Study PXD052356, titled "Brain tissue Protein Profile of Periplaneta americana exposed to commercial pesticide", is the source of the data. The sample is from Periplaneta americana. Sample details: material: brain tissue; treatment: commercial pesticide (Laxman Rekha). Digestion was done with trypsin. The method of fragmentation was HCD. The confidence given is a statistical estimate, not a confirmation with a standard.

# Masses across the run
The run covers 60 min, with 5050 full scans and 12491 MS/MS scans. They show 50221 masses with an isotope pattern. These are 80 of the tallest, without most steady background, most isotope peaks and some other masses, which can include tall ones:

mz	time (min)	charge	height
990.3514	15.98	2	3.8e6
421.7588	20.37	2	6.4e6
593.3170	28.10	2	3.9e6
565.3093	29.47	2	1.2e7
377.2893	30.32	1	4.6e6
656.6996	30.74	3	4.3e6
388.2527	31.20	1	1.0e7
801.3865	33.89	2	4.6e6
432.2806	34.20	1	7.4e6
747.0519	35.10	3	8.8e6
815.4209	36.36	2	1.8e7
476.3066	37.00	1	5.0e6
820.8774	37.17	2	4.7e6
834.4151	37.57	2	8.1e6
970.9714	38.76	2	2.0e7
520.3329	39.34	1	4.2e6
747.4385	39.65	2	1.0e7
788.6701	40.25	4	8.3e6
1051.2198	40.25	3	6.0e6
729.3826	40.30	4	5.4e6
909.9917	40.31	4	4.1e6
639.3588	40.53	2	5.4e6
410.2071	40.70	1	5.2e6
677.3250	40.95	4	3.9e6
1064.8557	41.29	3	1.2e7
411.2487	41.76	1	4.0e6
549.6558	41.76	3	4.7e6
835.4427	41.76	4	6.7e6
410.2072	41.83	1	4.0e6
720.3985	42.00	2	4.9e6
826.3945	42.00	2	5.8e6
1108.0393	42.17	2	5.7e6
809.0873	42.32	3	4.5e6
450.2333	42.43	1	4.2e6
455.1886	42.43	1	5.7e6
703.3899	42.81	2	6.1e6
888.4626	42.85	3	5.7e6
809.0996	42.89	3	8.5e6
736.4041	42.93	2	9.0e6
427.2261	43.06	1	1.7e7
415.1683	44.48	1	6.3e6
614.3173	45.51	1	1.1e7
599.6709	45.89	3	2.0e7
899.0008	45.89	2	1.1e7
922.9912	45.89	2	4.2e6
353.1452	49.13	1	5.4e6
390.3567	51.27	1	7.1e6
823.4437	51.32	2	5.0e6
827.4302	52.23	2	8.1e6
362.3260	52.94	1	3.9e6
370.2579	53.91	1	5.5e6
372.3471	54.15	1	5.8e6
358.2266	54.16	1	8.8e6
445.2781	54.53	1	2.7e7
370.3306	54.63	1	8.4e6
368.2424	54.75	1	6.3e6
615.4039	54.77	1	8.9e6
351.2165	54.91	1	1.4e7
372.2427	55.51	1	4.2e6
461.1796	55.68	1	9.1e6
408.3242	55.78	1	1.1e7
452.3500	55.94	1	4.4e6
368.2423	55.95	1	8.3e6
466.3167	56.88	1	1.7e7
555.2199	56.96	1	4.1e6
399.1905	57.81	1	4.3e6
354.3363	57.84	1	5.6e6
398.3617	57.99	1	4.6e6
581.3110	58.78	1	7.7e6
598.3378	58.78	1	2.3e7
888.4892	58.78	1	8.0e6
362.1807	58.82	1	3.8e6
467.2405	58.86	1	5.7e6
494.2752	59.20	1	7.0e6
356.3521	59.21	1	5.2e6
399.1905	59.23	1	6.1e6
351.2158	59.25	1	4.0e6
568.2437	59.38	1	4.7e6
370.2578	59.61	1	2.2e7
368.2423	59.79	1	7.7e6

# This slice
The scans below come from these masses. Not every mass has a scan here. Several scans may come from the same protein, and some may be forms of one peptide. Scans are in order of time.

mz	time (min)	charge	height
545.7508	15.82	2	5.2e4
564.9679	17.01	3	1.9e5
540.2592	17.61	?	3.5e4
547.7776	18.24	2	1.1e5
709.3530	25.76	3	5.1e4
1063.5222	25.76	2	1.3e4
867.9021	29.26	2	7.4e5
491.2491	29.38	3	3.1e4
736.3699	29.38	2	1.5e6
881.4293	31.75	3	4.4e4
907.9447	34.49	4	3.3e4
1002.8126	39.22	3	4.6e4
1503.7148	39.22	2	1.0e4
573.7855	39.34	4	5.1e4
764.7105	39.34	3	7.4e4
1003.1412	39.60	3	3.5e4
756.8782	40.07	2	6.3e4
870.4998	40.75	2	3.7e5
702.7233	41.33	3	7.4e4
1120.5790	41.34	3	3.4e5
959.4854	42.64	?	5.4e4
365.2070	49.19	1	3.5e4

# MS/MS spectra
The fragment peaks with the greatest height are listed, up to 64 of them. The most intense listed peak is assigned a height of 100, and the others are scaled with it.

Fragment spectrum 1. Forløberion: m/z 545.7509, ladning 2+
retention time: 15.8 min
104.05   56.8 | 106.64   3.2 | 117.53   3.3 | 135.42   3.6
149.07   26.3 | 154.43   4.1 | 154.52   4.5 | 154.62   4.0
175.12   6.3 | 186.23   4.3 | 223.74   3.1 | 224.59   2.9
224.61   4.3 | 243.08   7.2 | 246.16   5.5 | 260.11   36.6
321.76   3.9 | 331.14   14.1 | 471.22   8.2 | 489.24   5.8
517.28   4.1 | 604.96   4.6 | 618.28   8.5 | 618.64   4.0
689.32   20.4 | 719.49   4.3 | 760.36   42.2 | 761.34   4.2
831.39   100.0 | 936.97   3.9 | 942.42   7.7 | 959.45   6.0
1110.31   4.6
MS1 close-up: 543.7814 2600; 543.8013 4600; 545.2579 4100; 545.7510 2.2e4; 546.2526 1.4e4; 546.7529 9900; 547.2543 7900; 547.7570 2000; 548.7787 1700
Suggested sequence: MQAAAENEAR
Chance of being right: 99%
Interpreted peaks:
- 175.12: y1+
- 246.16: y2+
- 489.24: y4+
- 618.28: y5+
- 689.32: y6+
- 760.36: y7+
- 831.39: y8+
- 959.45: y9+
- 260.11: b2+
- 331.14: b3+
- 942.42: y9-NH3+
- 471.22: y9-H2O++
- 243.08: b2-NH3+
- 104.05: M immonium

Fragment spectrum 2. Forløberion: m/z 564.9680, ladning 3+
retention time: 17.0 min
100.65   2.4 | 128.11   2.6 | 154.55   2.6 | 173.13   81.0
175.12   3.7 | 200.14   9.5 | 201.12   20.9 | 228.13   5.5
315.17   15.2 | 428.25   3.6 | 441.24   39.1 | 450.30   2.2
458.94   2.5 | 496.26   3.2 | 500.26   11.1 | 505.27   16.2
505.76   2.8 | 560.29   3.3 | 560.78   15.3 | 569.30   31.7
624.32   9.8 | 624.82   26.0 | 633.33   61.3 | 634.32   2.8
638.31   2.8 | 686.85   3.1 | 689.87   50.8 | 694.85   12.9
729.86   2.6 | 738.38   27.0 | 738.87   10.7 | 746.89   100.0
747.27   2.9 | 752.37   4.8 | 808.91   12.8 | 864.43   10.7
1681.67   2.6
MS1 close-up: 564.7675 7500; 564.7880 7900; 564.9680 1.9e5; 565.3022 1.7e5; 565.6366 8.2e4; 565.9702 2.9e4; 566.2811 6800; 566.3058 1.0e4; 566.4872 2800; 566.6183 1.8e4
Suggested sequence: SLNLQQQPQRPGGNR
Chance of being right: 99%
Interpreted peaks:
- 175.12: y1+
- 500.26: y5+
- 441.24: y8++
- 505.27: y9++
- 569.30: y10++
- 633.33: y11++
- 689.87: y12++
- 746.89: y13++
- 201.12: b2+
- 315.17: b3+
- 428.25: b4+
- 560.78: y10-NH3++
- 624.82: y11-NH3++
- 738.38: y13-NH3++
- 173.13: a2+
- 200.14: int(LN-CO)
- 228.13: int(LN)

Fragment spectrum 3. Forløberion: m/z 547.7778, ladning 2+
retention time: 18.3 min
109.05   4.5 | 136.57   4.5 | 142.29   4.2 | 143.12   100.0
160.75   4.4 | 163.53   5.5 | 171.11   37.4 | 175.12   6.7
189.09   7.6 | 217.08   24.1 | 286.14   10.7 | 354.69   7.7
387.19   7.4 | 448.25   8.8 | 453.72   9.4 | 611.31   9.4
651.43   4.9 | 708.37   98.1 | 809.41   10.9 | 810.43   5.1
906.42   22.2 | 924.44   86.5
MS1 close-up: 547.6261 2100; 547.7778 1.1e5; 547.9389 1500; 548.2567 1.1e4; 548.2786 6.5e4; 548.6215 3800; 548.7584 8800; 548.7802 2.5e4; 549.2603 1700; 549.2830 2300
Suggested sequence: AVDTPYSSVR
Chance of being right: 99%
Interpreted peaks:
- 175.12: y1+
- 448.25: y4+
- 611.31: y5+
- 708.37: y6+
- 354.69: y6++
- 809.41: y7+
- 924.44: y8+
- 171.11: b2+
- 286.14: b3+
- 387.19: b4+
- 906.42: y8-H2O+
- 453.72: y8-H2O++
- 143.12: a2+
- 189.09: int(DT-CO)
- 217.08: int(DT)

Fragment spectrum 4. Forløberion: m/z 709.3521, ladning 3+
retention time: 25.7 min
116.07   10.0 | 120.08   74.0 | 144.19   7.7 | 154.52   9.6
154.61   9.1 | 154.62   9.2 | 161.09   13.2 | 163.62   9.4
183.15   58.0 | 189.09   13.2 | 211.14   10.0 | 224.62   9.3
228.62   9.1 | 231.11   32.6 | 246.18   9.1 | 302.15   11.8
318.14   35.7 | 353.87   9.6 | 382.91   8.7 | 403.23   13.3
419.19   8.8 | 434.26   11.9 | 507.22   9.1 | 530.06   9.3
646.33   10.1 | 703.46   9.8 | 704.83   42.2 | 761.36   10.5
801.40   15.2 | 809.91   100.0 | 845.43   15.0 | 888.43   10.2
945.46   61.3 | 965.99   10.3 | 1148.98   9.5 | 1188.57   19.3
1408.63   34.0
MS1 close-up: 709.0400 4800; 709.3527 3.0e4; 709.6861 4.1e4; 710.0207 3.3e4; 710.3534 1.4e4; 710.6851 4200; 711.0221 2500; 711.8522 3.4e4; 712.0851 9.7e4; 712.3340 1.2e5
Suggested sequence: STFTAPIGYGSVGSTHESTVK
Chance of being right: 99%
Interpreted peaks:
- 246.18: y2+
- 434.26: y4+
- 801.40: y7+
- 888.43: y8+
- 945.46: y9+
- 1188.57: y12+
- 704.83: y14++
- 809.91: y16++
- 845.43: y17++
- 189.09: b2+
- 318.14: b3-H2O+
- 419.19: b4-H2O+
- 161.09: a2+
- 183.15: int(PI-CO)
- 211.14: int(PI)
- 120.08: F immonium

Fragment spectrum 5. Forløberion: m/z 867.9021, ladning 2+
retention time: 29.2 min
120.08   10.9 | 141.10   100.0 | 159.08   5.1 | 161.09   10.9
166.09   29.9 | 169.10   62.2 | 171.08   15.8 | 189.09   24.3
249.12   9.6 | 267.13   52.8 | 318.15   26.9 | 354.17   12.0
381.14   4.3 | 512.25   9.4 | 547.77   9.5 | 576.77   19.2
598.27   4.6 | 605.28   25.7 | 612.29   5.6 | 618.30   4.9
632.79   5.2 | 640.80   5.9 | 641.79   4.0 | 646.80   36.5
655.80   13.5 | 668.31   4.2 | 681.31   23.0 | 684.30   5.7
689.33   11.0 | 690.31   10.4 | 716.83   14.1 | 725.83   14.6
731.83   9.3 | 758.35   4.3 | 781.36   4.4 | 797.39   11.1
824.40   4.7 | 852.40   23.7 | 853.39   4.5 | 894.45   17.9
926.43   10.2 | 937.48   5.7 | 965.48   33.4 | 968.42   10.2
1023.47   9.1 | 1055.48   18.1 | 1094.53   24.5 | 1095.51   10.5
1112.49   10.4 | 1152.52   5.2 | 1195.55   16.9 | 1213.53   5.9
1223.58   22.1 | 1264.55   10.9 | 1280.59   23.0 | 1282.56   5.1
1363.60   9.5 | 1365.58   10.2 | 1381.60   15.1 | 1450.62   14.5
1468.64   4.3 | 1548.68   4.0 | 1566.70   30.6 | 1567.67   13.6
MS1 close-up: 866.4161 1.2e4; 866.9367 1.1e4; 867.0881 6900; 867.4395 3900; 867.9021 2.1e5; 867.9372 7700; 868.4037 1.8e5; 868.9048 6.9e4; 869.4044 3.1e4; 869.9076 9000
Suggested sequence: APPGTQHYIEEGTSTF
Chance of being right: 99%
Interpreted peaks:
- 166.09: y1+
- 267.13: y2+
- 354.17: y3+
- 1566.70: y14+
- 169.10: b2+
- 689.33: b7+
- 852.40: b8+
- 965.48: b9+
- 1094.53: b10+
- 547.77: b10++
- 1223.58: b11+
- 612.29: b11++
- 1280.59: b12+
- 640.80: b12++
- 249.12: y2-H2O+
- 1548.68: y14-H2O+
- 725.83: b14-H2O++
- 141.10: a2+
- 824.40: a8+
- 159.08: int(GT)
- 161.09: int(TS-CO)
- 171.08: int(TS-H2O)
- 189.09: int(TS)
- 618.30: int(PPGTQH)
- 120.08: F immonium

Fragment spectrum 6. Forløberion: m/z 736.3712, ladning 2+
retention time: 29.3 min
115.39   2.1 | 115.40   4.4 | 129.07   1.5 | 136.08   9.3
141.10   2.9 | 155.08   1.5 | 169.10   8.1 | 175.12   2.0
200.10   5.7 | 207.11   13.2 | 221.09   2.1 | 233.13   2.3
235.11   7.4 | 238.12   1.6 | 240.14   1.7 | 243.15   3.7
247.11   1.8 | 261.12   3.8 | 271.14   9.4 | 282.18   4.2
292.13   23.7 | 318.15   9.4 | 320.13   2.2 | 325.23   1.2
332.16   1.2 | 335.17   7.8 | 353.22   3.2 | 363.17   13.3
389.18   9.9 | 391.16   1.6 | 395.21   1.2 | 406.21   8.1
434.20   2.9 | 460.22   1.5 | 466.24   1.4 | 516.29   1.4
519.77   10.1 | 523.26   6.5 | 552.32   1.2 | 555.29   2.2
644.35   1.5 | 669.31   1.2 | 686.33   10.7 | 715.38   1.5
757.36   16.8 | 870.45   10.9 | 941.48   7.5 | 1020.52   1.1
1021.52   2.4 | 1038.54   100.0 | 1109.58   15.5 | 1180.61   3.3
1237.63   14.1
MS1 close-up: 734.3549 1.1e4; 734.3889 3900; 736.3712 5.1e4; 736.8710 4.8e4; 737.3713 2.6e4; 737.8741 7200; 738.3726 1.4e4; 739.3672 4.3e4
Suggested sequence: AYGAAPALAYGAGYR
Chance of being right: 99%
Interpreted peaks:
- 175.12: y1+
- 395.21: y3+
- 466.24: y4+
- 523.26: y5+
- 686.33: y6+
- 757.36: y7+
- 870.45: y8+
- 941.48: y9+
- 1038.54: y10+
- 519.77: y10++
- 1109.58: y11+
- 555.29: y11++
- 1180.61: y12+
- 1237.63: y13+
- 235.11: b2+
- 292.13: b3+
- 363.17: b4+
- 434.20: b5+
- 715.38: b8+
- 669.31: y6-NH3+
- 207.11: a2+
- 335.17: a4+
- 406.21: a5+
- 129.07: int(GA)
- 141.10: int(AP-CO)
- 169.10: int(AP)
- 200.10: int(GAA)
- 221.09: int(YG)
- 240.14: int(AAP)
- 282.18: int(PAL)
- 353.22: int(APAL)
- 516.29: int(PALAY)
- 136.08: Y immonium

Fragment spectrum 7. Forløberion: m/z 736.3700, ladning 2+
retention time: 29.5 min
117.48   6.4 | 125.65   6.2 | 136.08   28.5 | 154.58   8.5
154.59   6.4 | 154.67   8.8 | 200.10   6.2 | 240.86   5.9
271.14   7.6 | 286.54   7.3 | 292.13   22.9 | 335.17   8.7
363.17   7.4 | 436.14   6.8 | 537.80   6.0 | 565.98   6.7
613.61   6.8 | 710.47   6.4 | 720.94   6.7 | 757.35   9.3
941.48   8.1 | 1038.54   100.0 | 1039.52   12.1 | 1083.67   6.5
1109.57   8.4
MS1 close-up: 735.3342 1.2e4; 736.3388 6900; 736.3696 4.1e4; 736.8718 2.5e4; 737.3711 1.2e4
Same precursor as scan 6 and at about the same time. The peaks in common include scan 6's b3+, b4+, y7+, y9+, y10+ and y11+.
Suggested sequence: AYGAAPALAYGAGYR
Chance of being right: 90%
Interpreted peaks:
- 757.35: y7+
- 941.48: y9+
- 1038.54: y10+
- 1109.57: y11+
- 292.13: b3+
- 363.17: b4+
- 335.17: a4+
- 200.10: int(GAA)
- 136.08: Y immonium

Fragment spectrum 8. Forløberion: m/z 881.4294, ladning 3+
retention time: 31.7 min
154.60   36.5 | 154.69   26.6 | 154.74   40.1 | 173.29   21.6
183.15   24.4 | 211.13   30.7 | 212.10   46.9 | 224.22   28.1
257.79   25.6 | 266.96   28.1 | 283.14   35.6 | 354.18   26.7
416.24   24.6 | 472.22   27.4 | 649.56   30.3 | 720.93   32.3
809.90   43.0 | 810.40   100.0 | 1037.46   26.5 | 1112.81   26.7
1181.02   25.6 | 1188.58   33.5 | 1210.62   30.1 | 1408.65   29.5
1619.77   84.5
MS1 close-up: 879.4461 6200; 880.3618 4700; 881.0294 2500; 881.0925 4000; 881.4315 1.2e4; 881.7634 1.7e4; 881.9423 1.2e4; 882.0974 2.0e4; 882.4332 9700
Suggested sequence: GGPAAYSTFTAPIGYGSVGSTHESTVK
Chance of being right: 60%
Interpreted peaks:
- 1188.58: y12+
- 1408.65: y14+
- 809.90: y16++
- 212.10: b3+
- 283.14: b4+
- 354.18: b5+

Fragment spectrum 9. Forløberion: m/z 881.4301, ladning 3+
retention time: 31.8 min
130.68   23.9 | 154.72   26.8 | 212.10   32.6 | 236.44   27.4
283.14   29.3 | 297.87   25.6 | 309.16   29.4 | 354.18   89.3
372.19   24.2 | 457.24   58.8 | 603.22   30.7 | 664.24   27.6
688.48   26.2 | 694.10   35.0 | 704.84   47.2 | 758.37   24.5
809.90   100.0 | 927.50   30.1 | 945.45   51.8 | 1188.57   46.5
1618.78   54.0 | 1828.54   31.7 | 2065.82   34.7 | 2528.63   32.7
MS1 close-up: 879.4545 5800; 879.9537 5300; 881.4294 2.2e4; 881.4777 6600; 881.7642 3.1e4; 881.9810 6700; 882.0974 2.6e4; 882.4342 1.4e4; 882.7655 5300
Relative to scan 4, this peptide measures about 516.23 Da heavier. Recurring here: scan 4's y9+, y12+, y14++ and y16++.
Suggested sequence: GGPAAYSTFTAPIGYGSVGSTHESTVK
Chance of being right: 90%
Interpreted peaks:
- 945.45: y9+
- 1188.57: y12+
- 704.84: y14++
- 1618.78: y16+
- 809.90: y16++
- 212.10: b3+
- 283.14: b4+
- 354.18: b5+

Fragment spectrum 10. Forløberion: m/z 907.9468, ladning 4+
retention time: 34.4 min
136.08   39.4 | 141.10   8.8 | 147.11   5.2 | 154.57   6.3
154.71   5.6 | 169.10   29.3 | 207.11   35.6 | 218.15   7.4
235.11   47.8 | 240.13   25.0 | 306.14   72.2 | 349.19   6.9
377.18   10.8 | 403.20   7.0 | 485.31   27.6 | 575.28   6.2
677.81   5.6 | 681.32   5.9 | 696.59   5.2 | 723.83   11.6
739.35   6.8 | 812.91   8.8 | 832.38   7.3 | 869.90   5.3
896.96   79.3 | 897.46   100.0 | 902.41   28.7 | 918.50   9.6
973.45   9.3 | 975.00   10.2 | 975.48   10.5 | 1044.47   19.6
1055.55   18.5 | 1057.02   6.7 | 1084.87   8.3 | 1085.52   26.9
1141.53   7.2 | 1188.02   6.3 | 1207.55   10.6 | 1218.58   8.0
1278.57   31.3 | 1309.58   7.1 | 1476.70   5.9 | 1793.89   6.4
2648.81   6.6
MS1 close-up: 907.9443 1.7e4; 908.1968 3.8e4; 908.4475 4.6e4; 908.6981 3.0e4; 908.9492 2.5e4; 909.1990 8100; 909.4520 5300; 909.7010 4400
Suggested sequence: AYAAPAAYHGYAAPAAYGVPAYATAYHGAAYAPAVAK
Chance of being right: 90%
Interpreted peaks:
- 147.11: y1+
- 218.15: y2+
- 485.31: y5+
- 918.50: y10+
- 1055.55: y11+
- 812.91: y16++
- 896.96: y18++
- 975.00: y20++
- 1084.87: y33+++
- 235.11: b2+
- 306.14: b3+
- 377.18: b4+
- 973.45: b10+
- 1207.55: b12+
- 1278.57: b13+
- 723.83: b15++
- 207.11: a2+
- 349.19: a4+
- 141.10: int(AP-CO)
- 169.10: int(AP)
- 240.13: int(AAP)
- 403.20: int(YAAP)
- 575.28: int(PAYATA)
- 136.08: Y immonium
- 897.46: y18++ isotope

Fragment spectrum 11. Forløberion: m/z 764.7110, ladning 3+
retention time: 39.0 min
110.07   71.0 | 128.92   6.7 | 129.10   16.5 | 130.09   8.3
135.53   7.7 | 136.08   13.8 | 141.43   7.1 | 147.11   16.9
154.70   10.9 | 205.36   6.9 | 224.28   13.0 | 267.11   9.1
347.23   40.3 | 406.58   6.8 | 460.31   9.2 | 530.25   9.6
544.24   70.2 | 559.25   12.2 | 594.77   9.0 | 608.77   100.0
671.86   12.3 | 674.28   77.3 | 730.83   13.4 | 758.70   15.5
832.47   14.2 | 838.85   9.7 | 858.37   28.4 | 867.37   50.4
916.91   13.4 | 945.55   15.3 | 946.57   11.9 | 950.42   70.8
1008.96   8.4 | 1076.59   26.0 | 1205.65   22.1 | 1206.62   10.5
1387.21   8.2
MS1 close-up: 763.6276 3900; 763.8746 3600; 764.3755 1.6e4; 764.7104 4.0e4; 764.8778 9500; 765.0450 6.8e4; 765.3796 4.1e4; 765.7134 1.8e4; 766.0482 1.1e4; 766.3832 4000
Suggested sequence: TREGN(deam)DLYHEMIESGVISLK
Chance of being right: 95%
Interpreted peaks:
- 147.11: y1+
- 347.23: y3+
- 460.31: y4+
- 832.47: y8+
- 945.55: y9+
- 1076.59: y10+
- 1205.65: y11+
- 671.86: y12++
- 559.25: b5+
- 674.28: b6+
- 950.42: b8+
- 544.24: b9++
- 608.77: b10++
- 730.83: b12++
- 838.85: b14++
- 867.37: b15++
- 916.91: b16++
- 129.10: y1-H2O+
- 130.09: y1-NH3+
- 858.37: b15-H2O++
- 758.70: precursor-H2O+++
- 267.11: int(HE)
- 110.07: H immonium
- 136.08: Y immonium

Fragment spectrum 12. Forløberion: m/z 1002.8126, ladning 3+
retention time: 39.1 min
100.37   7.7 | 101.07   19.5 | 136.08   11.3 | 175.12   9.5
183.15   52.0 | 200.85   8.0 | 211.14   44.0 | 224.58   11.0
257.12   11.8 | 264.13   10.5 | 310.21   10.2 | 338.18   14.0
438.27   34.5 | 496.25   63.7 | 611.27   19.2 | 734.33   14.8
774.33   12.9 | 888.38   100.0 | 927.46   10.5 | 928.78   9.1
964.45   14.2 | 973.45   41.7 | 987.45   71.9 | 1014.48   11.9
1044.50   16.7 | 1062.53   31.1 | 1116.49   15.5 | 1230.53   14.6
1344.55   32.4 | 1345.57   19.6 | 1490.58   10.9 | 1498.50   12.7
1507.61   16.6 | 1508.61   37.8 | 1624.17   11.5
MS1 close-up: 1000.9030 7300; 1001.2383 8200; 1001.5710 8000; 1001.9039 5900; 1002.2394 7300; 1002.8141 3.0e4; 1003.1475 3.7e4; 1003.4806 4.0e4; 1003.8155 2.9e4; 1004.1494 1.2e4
Suggested sequence: GAQYSNLQTVPIVQYNNEVNYDGTYR
Chance of being right: 90%
Interpreted peaks:
- 175.12: y1+
- 338.18: y2+
- 496.25: y4+
- 611.27: y5+
- 774.33: y6+
- 888.38: y7+
- 987.45: y8+
- 1116.49: y9+
- 1230.53: y10+
- 257.12: b3+
- 734.33: b7+
- 1062.53: b10+
- 964.45: y16-NH3++
- 1044.50: b10-H2O+
- 101.07: a2+
- 183.15: int(PI-CO)
- 211.14: int(PI)
- 310.21: int(VPI)
- 438.27: int(PIVQ)
- 136.08: Y immonium

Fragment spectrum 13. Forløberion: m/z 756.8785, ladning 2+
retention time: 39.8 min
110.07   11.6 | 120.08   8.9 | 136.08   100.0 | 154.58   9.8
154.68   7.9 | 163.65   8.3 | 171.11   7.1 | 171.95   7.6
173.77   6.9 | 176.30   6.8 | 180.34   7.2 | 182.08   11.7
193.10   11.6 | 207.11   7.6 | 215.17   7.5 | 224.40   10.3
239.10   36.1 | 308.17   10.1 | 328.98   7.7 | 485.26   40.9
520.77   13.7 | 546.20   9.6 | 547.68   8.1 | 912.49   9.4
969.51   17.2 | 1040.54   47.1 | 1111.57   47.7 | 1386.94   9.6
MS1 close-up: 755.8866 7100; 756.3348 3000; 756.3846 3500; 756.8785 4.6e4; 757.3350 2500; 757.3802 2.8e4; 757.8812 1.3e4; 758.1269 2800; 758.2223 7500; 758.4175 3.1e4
Suggested sequence: VAHLSFSGLGAAYGY
Chance of being right: 99%
Interpreted peaks:
- 182.08: y1+
- 239.10: y2+
- 171.11: b2+
- 308.17: b3+
- 912.49: b9+
- 969.51: b10+
- 485.26: b10++
- 1040.54: b11+
- 520.77: b11++
- 1111.57: b12+
- 110.07: H immonium
- 120.08: F immonium
- 136.08: Y immonium

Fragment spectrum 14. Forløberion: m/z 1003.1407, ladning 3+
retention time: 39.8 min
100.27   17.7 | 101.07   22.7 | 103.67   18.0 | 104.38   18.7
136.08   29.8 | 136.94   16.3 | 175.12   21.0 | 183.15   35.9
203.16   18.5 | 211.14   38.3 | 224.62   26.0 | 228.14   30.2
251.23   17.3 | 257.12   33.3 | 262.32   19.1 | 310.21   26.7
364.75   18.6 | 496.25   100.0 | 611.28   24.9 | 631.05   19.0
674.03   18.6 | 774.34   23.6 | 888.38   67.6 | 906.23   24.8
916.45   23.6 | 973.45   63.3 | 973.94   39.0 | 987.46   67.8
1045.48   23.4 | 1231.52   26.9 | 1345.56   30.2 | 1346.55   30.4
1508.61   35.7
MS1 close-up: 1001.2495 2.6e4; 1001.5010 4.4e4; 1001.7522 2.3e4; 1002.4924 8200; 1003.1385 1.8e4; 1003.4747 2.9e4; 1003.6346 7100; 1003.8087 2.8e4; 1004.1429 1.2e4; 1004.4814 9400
Against scan 12, this peptide measures about 0.98 Da heavier. Shared peaks include scan 12's b3+, y1+, y4+, y5+, y6+, y7+ and y8+. Shifted by that mass: that scan's y10+ to 1231.52.
Suggested sequence: GAQYSNLQTVPIVQYNN(deam)EVNYDGTYR
Chance of being right: 80%
Alternatives: GAQYSNLQTVPIVQYN(deam)NEVNYDGTYR [5%]
Interpreted peaks for the first candidate:
- 175.12: y1+
- 496.25: y4+
- 611.28: y5+
- 774.34: y6+
- 888.38: y7+
- 987.46: y8+
- 1231.52: y10+
- 1345.56: y11+
- 1508.61: y12+
- 973.45: y16++
- 257.12: b3+
- 1045.48: b10-NH3+
- 101.07: a2+
- 183.15: int(PI-CO)
- 211.14: int(PI)
- 228.14: int(NL)
- 310.21: int(VPI)
- 136.08: Y immonium

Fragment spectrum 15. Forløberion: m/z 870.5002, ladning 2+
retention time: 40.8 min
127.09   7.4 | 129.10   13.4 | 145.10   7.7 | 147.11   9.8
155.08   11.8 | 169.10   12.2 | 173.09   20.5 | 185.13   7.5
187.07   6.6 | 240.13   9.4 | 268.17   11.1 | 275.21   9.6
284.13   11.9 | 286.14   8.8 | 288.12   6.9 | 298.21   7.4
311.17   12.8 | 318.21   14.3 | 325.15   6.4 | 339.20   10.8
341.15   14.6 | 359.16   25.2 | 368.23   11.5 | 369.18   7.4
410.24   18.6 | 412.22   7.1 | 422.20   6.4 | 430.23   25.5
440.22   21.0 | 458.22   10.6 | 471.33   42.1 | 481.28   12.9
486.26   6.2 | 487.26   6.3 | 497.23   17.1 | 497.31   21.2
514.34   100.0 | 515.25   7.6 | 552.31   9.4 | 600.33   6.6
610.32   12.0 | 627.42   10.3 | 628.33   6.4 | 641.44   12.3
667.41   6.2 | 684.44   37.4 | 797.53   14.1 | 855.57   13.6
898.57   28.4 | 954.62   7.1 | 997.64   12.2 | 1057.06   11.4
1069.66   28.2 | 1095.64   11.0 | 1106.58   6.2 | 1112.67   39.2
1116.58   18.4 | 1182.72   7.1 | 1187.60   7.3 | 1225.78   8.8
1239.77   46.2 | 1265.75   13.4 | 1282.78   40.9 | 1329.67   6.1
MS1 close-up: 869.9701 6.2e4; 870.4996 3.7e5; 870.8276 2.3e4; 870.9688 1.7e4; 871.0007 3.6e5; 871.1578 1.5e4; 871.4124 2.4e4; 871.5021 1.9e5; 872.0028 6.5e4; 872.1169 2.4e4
Suggested sequence: unidentified

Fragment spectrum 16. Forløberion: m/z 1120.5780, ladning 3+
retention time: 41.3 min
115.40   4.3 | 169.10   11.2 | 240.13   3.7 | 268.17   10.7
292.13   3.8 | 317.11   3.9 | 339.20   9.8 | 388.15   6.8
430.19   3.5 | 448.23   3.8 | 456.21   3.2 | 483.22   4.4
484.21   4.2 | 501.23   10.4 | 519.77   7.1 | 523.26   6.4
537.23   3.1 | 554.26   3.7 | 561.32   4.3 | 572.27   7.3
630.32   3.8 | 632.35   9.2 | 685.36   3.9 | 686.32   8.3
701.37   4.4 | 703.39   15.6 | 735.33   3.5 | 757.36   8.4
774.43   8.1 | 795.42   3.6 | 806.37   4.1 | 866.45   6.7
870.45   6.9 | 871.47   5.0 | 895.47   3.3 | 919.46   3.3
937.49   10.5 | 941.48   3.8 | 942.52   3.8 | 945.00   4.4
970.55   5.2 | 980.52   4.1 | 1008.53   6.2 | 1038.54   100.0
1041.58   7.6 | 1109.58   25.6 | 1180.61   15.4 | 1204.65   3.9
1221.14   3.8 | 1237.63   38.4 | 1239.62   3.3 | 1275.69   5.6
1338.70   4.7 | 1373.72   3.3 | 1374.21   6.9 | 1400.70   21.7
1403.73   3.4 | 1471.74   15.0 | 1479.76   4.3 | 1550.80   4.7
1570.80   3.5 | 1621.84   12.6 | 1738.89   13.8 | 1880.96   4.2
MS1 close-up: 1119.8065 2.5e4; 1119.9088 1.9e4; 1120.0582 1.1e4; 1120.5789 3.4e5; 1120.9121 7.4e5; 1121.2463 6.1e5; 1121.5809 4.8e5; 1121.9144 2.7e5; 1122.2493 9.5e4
Against scan 6, this peptide measures about 1887.98 Da heavier. The peaks in common include scan 6's y7+, y8+, y9+, y10+, y10++, y11+, y12+ and y13+.
Suggested sequence: ISNDALAYAPAAHAIAAPAVAYGAAPALAYGAGYR
Chance of being right: 99%
Interpreted peaks:
- 523.26: y5+
- 686.32: y6+
- 757.36: y7+
- 870.45: y8+
- 941.48: y9+
- 1038.54: y10+
- 519.77: y10++
- 1109.58: y11+
- 1180.61: y12+
- 1237.63: y13+
- 1400.70: y14+
- 1471.74: y15+
- 1570.80: y16+
- 1738.89: y18+
- 1880.96: y20+
- 1221.14: y26++
- 1373.72: y29++
- 430.19: b4+
- 501.23: b5+
- 685.36: b7+
- 919.46: b9+
- 1479.76: b15+
- 1550.80: b16+
- 1621.84: b17+
- 895.47: b19++
- 945.00: b20++
- 980.52: b21++
- 448.23: y4-H2O+
- 483.22: b5-H2O+
- 484.21: b5-NH3+
- 169.10: int(AP)
- 240.13: int(APA)
- 268.17: int(PAV)
- 292.13: int(AYG)
- 317.11: int(SND)
- 339.20: int(APAV)
- 388.15: int(SNDA)
- 561.32: int(PAAHAI)

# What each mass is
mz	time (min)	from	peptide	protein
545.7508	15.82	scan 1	MQAAAENEAR	Uncharacterized protein (A0ABQ8S1J9)
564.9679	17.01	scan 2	SLNLQQQPQRPGGNR	DUF4817 domain-containing protein (A0ABQ8TV72)
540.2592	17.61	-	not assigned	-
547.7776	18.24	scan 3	AVDTPYSSVR	Uncharacterized protein (A0ABQ8SS04)
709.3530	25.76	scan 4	STFTAPIGYGSVGSTHESTVK	Uncharacterized protein (A0ABQ8SS04)
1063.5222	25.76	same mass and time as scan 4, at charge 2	STFTAPIGYGSVGSTHESTVK	Uncharacterized protein (A0ABQ8SS04)
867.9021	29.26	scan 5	APPGTQHYIEEGTSTF	Uncharacterized protein (A0ABQ8S1J9)
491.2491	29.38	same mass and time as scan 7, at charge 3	AYGAAPALAYGAGYR	Uncharacterized protein (A0ABQ8SS04)
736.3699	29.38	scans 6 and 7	AYGAAPALAYGAGYR	Uncharacterized protein (A0ABQ8SS04)
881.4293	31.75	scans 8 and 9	GGPAAYSTFTAPIGYGSVGSTHESTVK	Uncharacterized protein (A0ABQ8SS04)
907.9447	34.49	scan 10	AYAAPAAYHGYAAPAAYGVPAYATAYHGAAYAPAVAK	Uncharacterized protein (A0ABQ8SS04)
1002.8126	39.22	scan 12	GAQYSNLQTVPIVQYNNEVNYDGTYR	DUF4817 domain-containing protein (A0ABQ8TV72)
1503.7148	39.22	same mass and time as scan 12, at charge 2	GAQYSNLQTVPIVQYNNEVNYDGTYR	DUF4817 domain-containing protein (A0ABQ8TV72)
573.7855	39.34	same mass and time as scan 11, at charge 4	TREGN(deam)DLYHEMIESGVISLK	ATP synthase subunit beta (A0A481SN44)
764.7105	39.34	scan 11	TREGN(deam)DLYHEMIESGVISLK	ATP synthase subunit beta (A0A481SN44)
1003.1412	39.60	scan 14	GAQYSNLQTVPIVQYNN(deam)EVNYDGTYR (site uncertain)	DUF4817 domain-containing protein (A0ABQ8TV72)
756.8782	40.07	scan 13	VAHLSFSGLGAAYGY	Uncharacterized protein (A0ABQ8SS04)
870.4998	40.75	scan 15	not assigned	-
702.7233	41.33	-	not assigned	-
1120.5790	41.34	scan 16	ISNDALAYAPAAHAIAAPAVAYGAAPALAYGAGYR	Uncharacterized protein (A0ABQ8SS04)
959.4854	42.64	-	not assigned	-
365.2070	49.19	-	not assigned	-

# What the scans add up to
- Scans 1 and 5: 2 peptides of Uncharacterized protein (ANN_25395, A0ABQ8S1J9). These scans cover residues 112-121 and 157-172 of its 172 residues.
- Scans 2, 12 and 14: 2 peptides of DUF4817 domain-containing protein (ANN_00985, A0ABQ8TV72). These scans cover residues 162-187 and 262-276 of its 668 residues.
- Scans 3, 4, 6, 7, 9, 10, 13 and 16: 7 peptides of Uncharacterized protein (ANN_16830, A0ABQ8SS04). These scans cover residues 102-128, 142-151, 157-191, 237-273 and 290-304 of its 304 residues. Scan 8 may belong here too.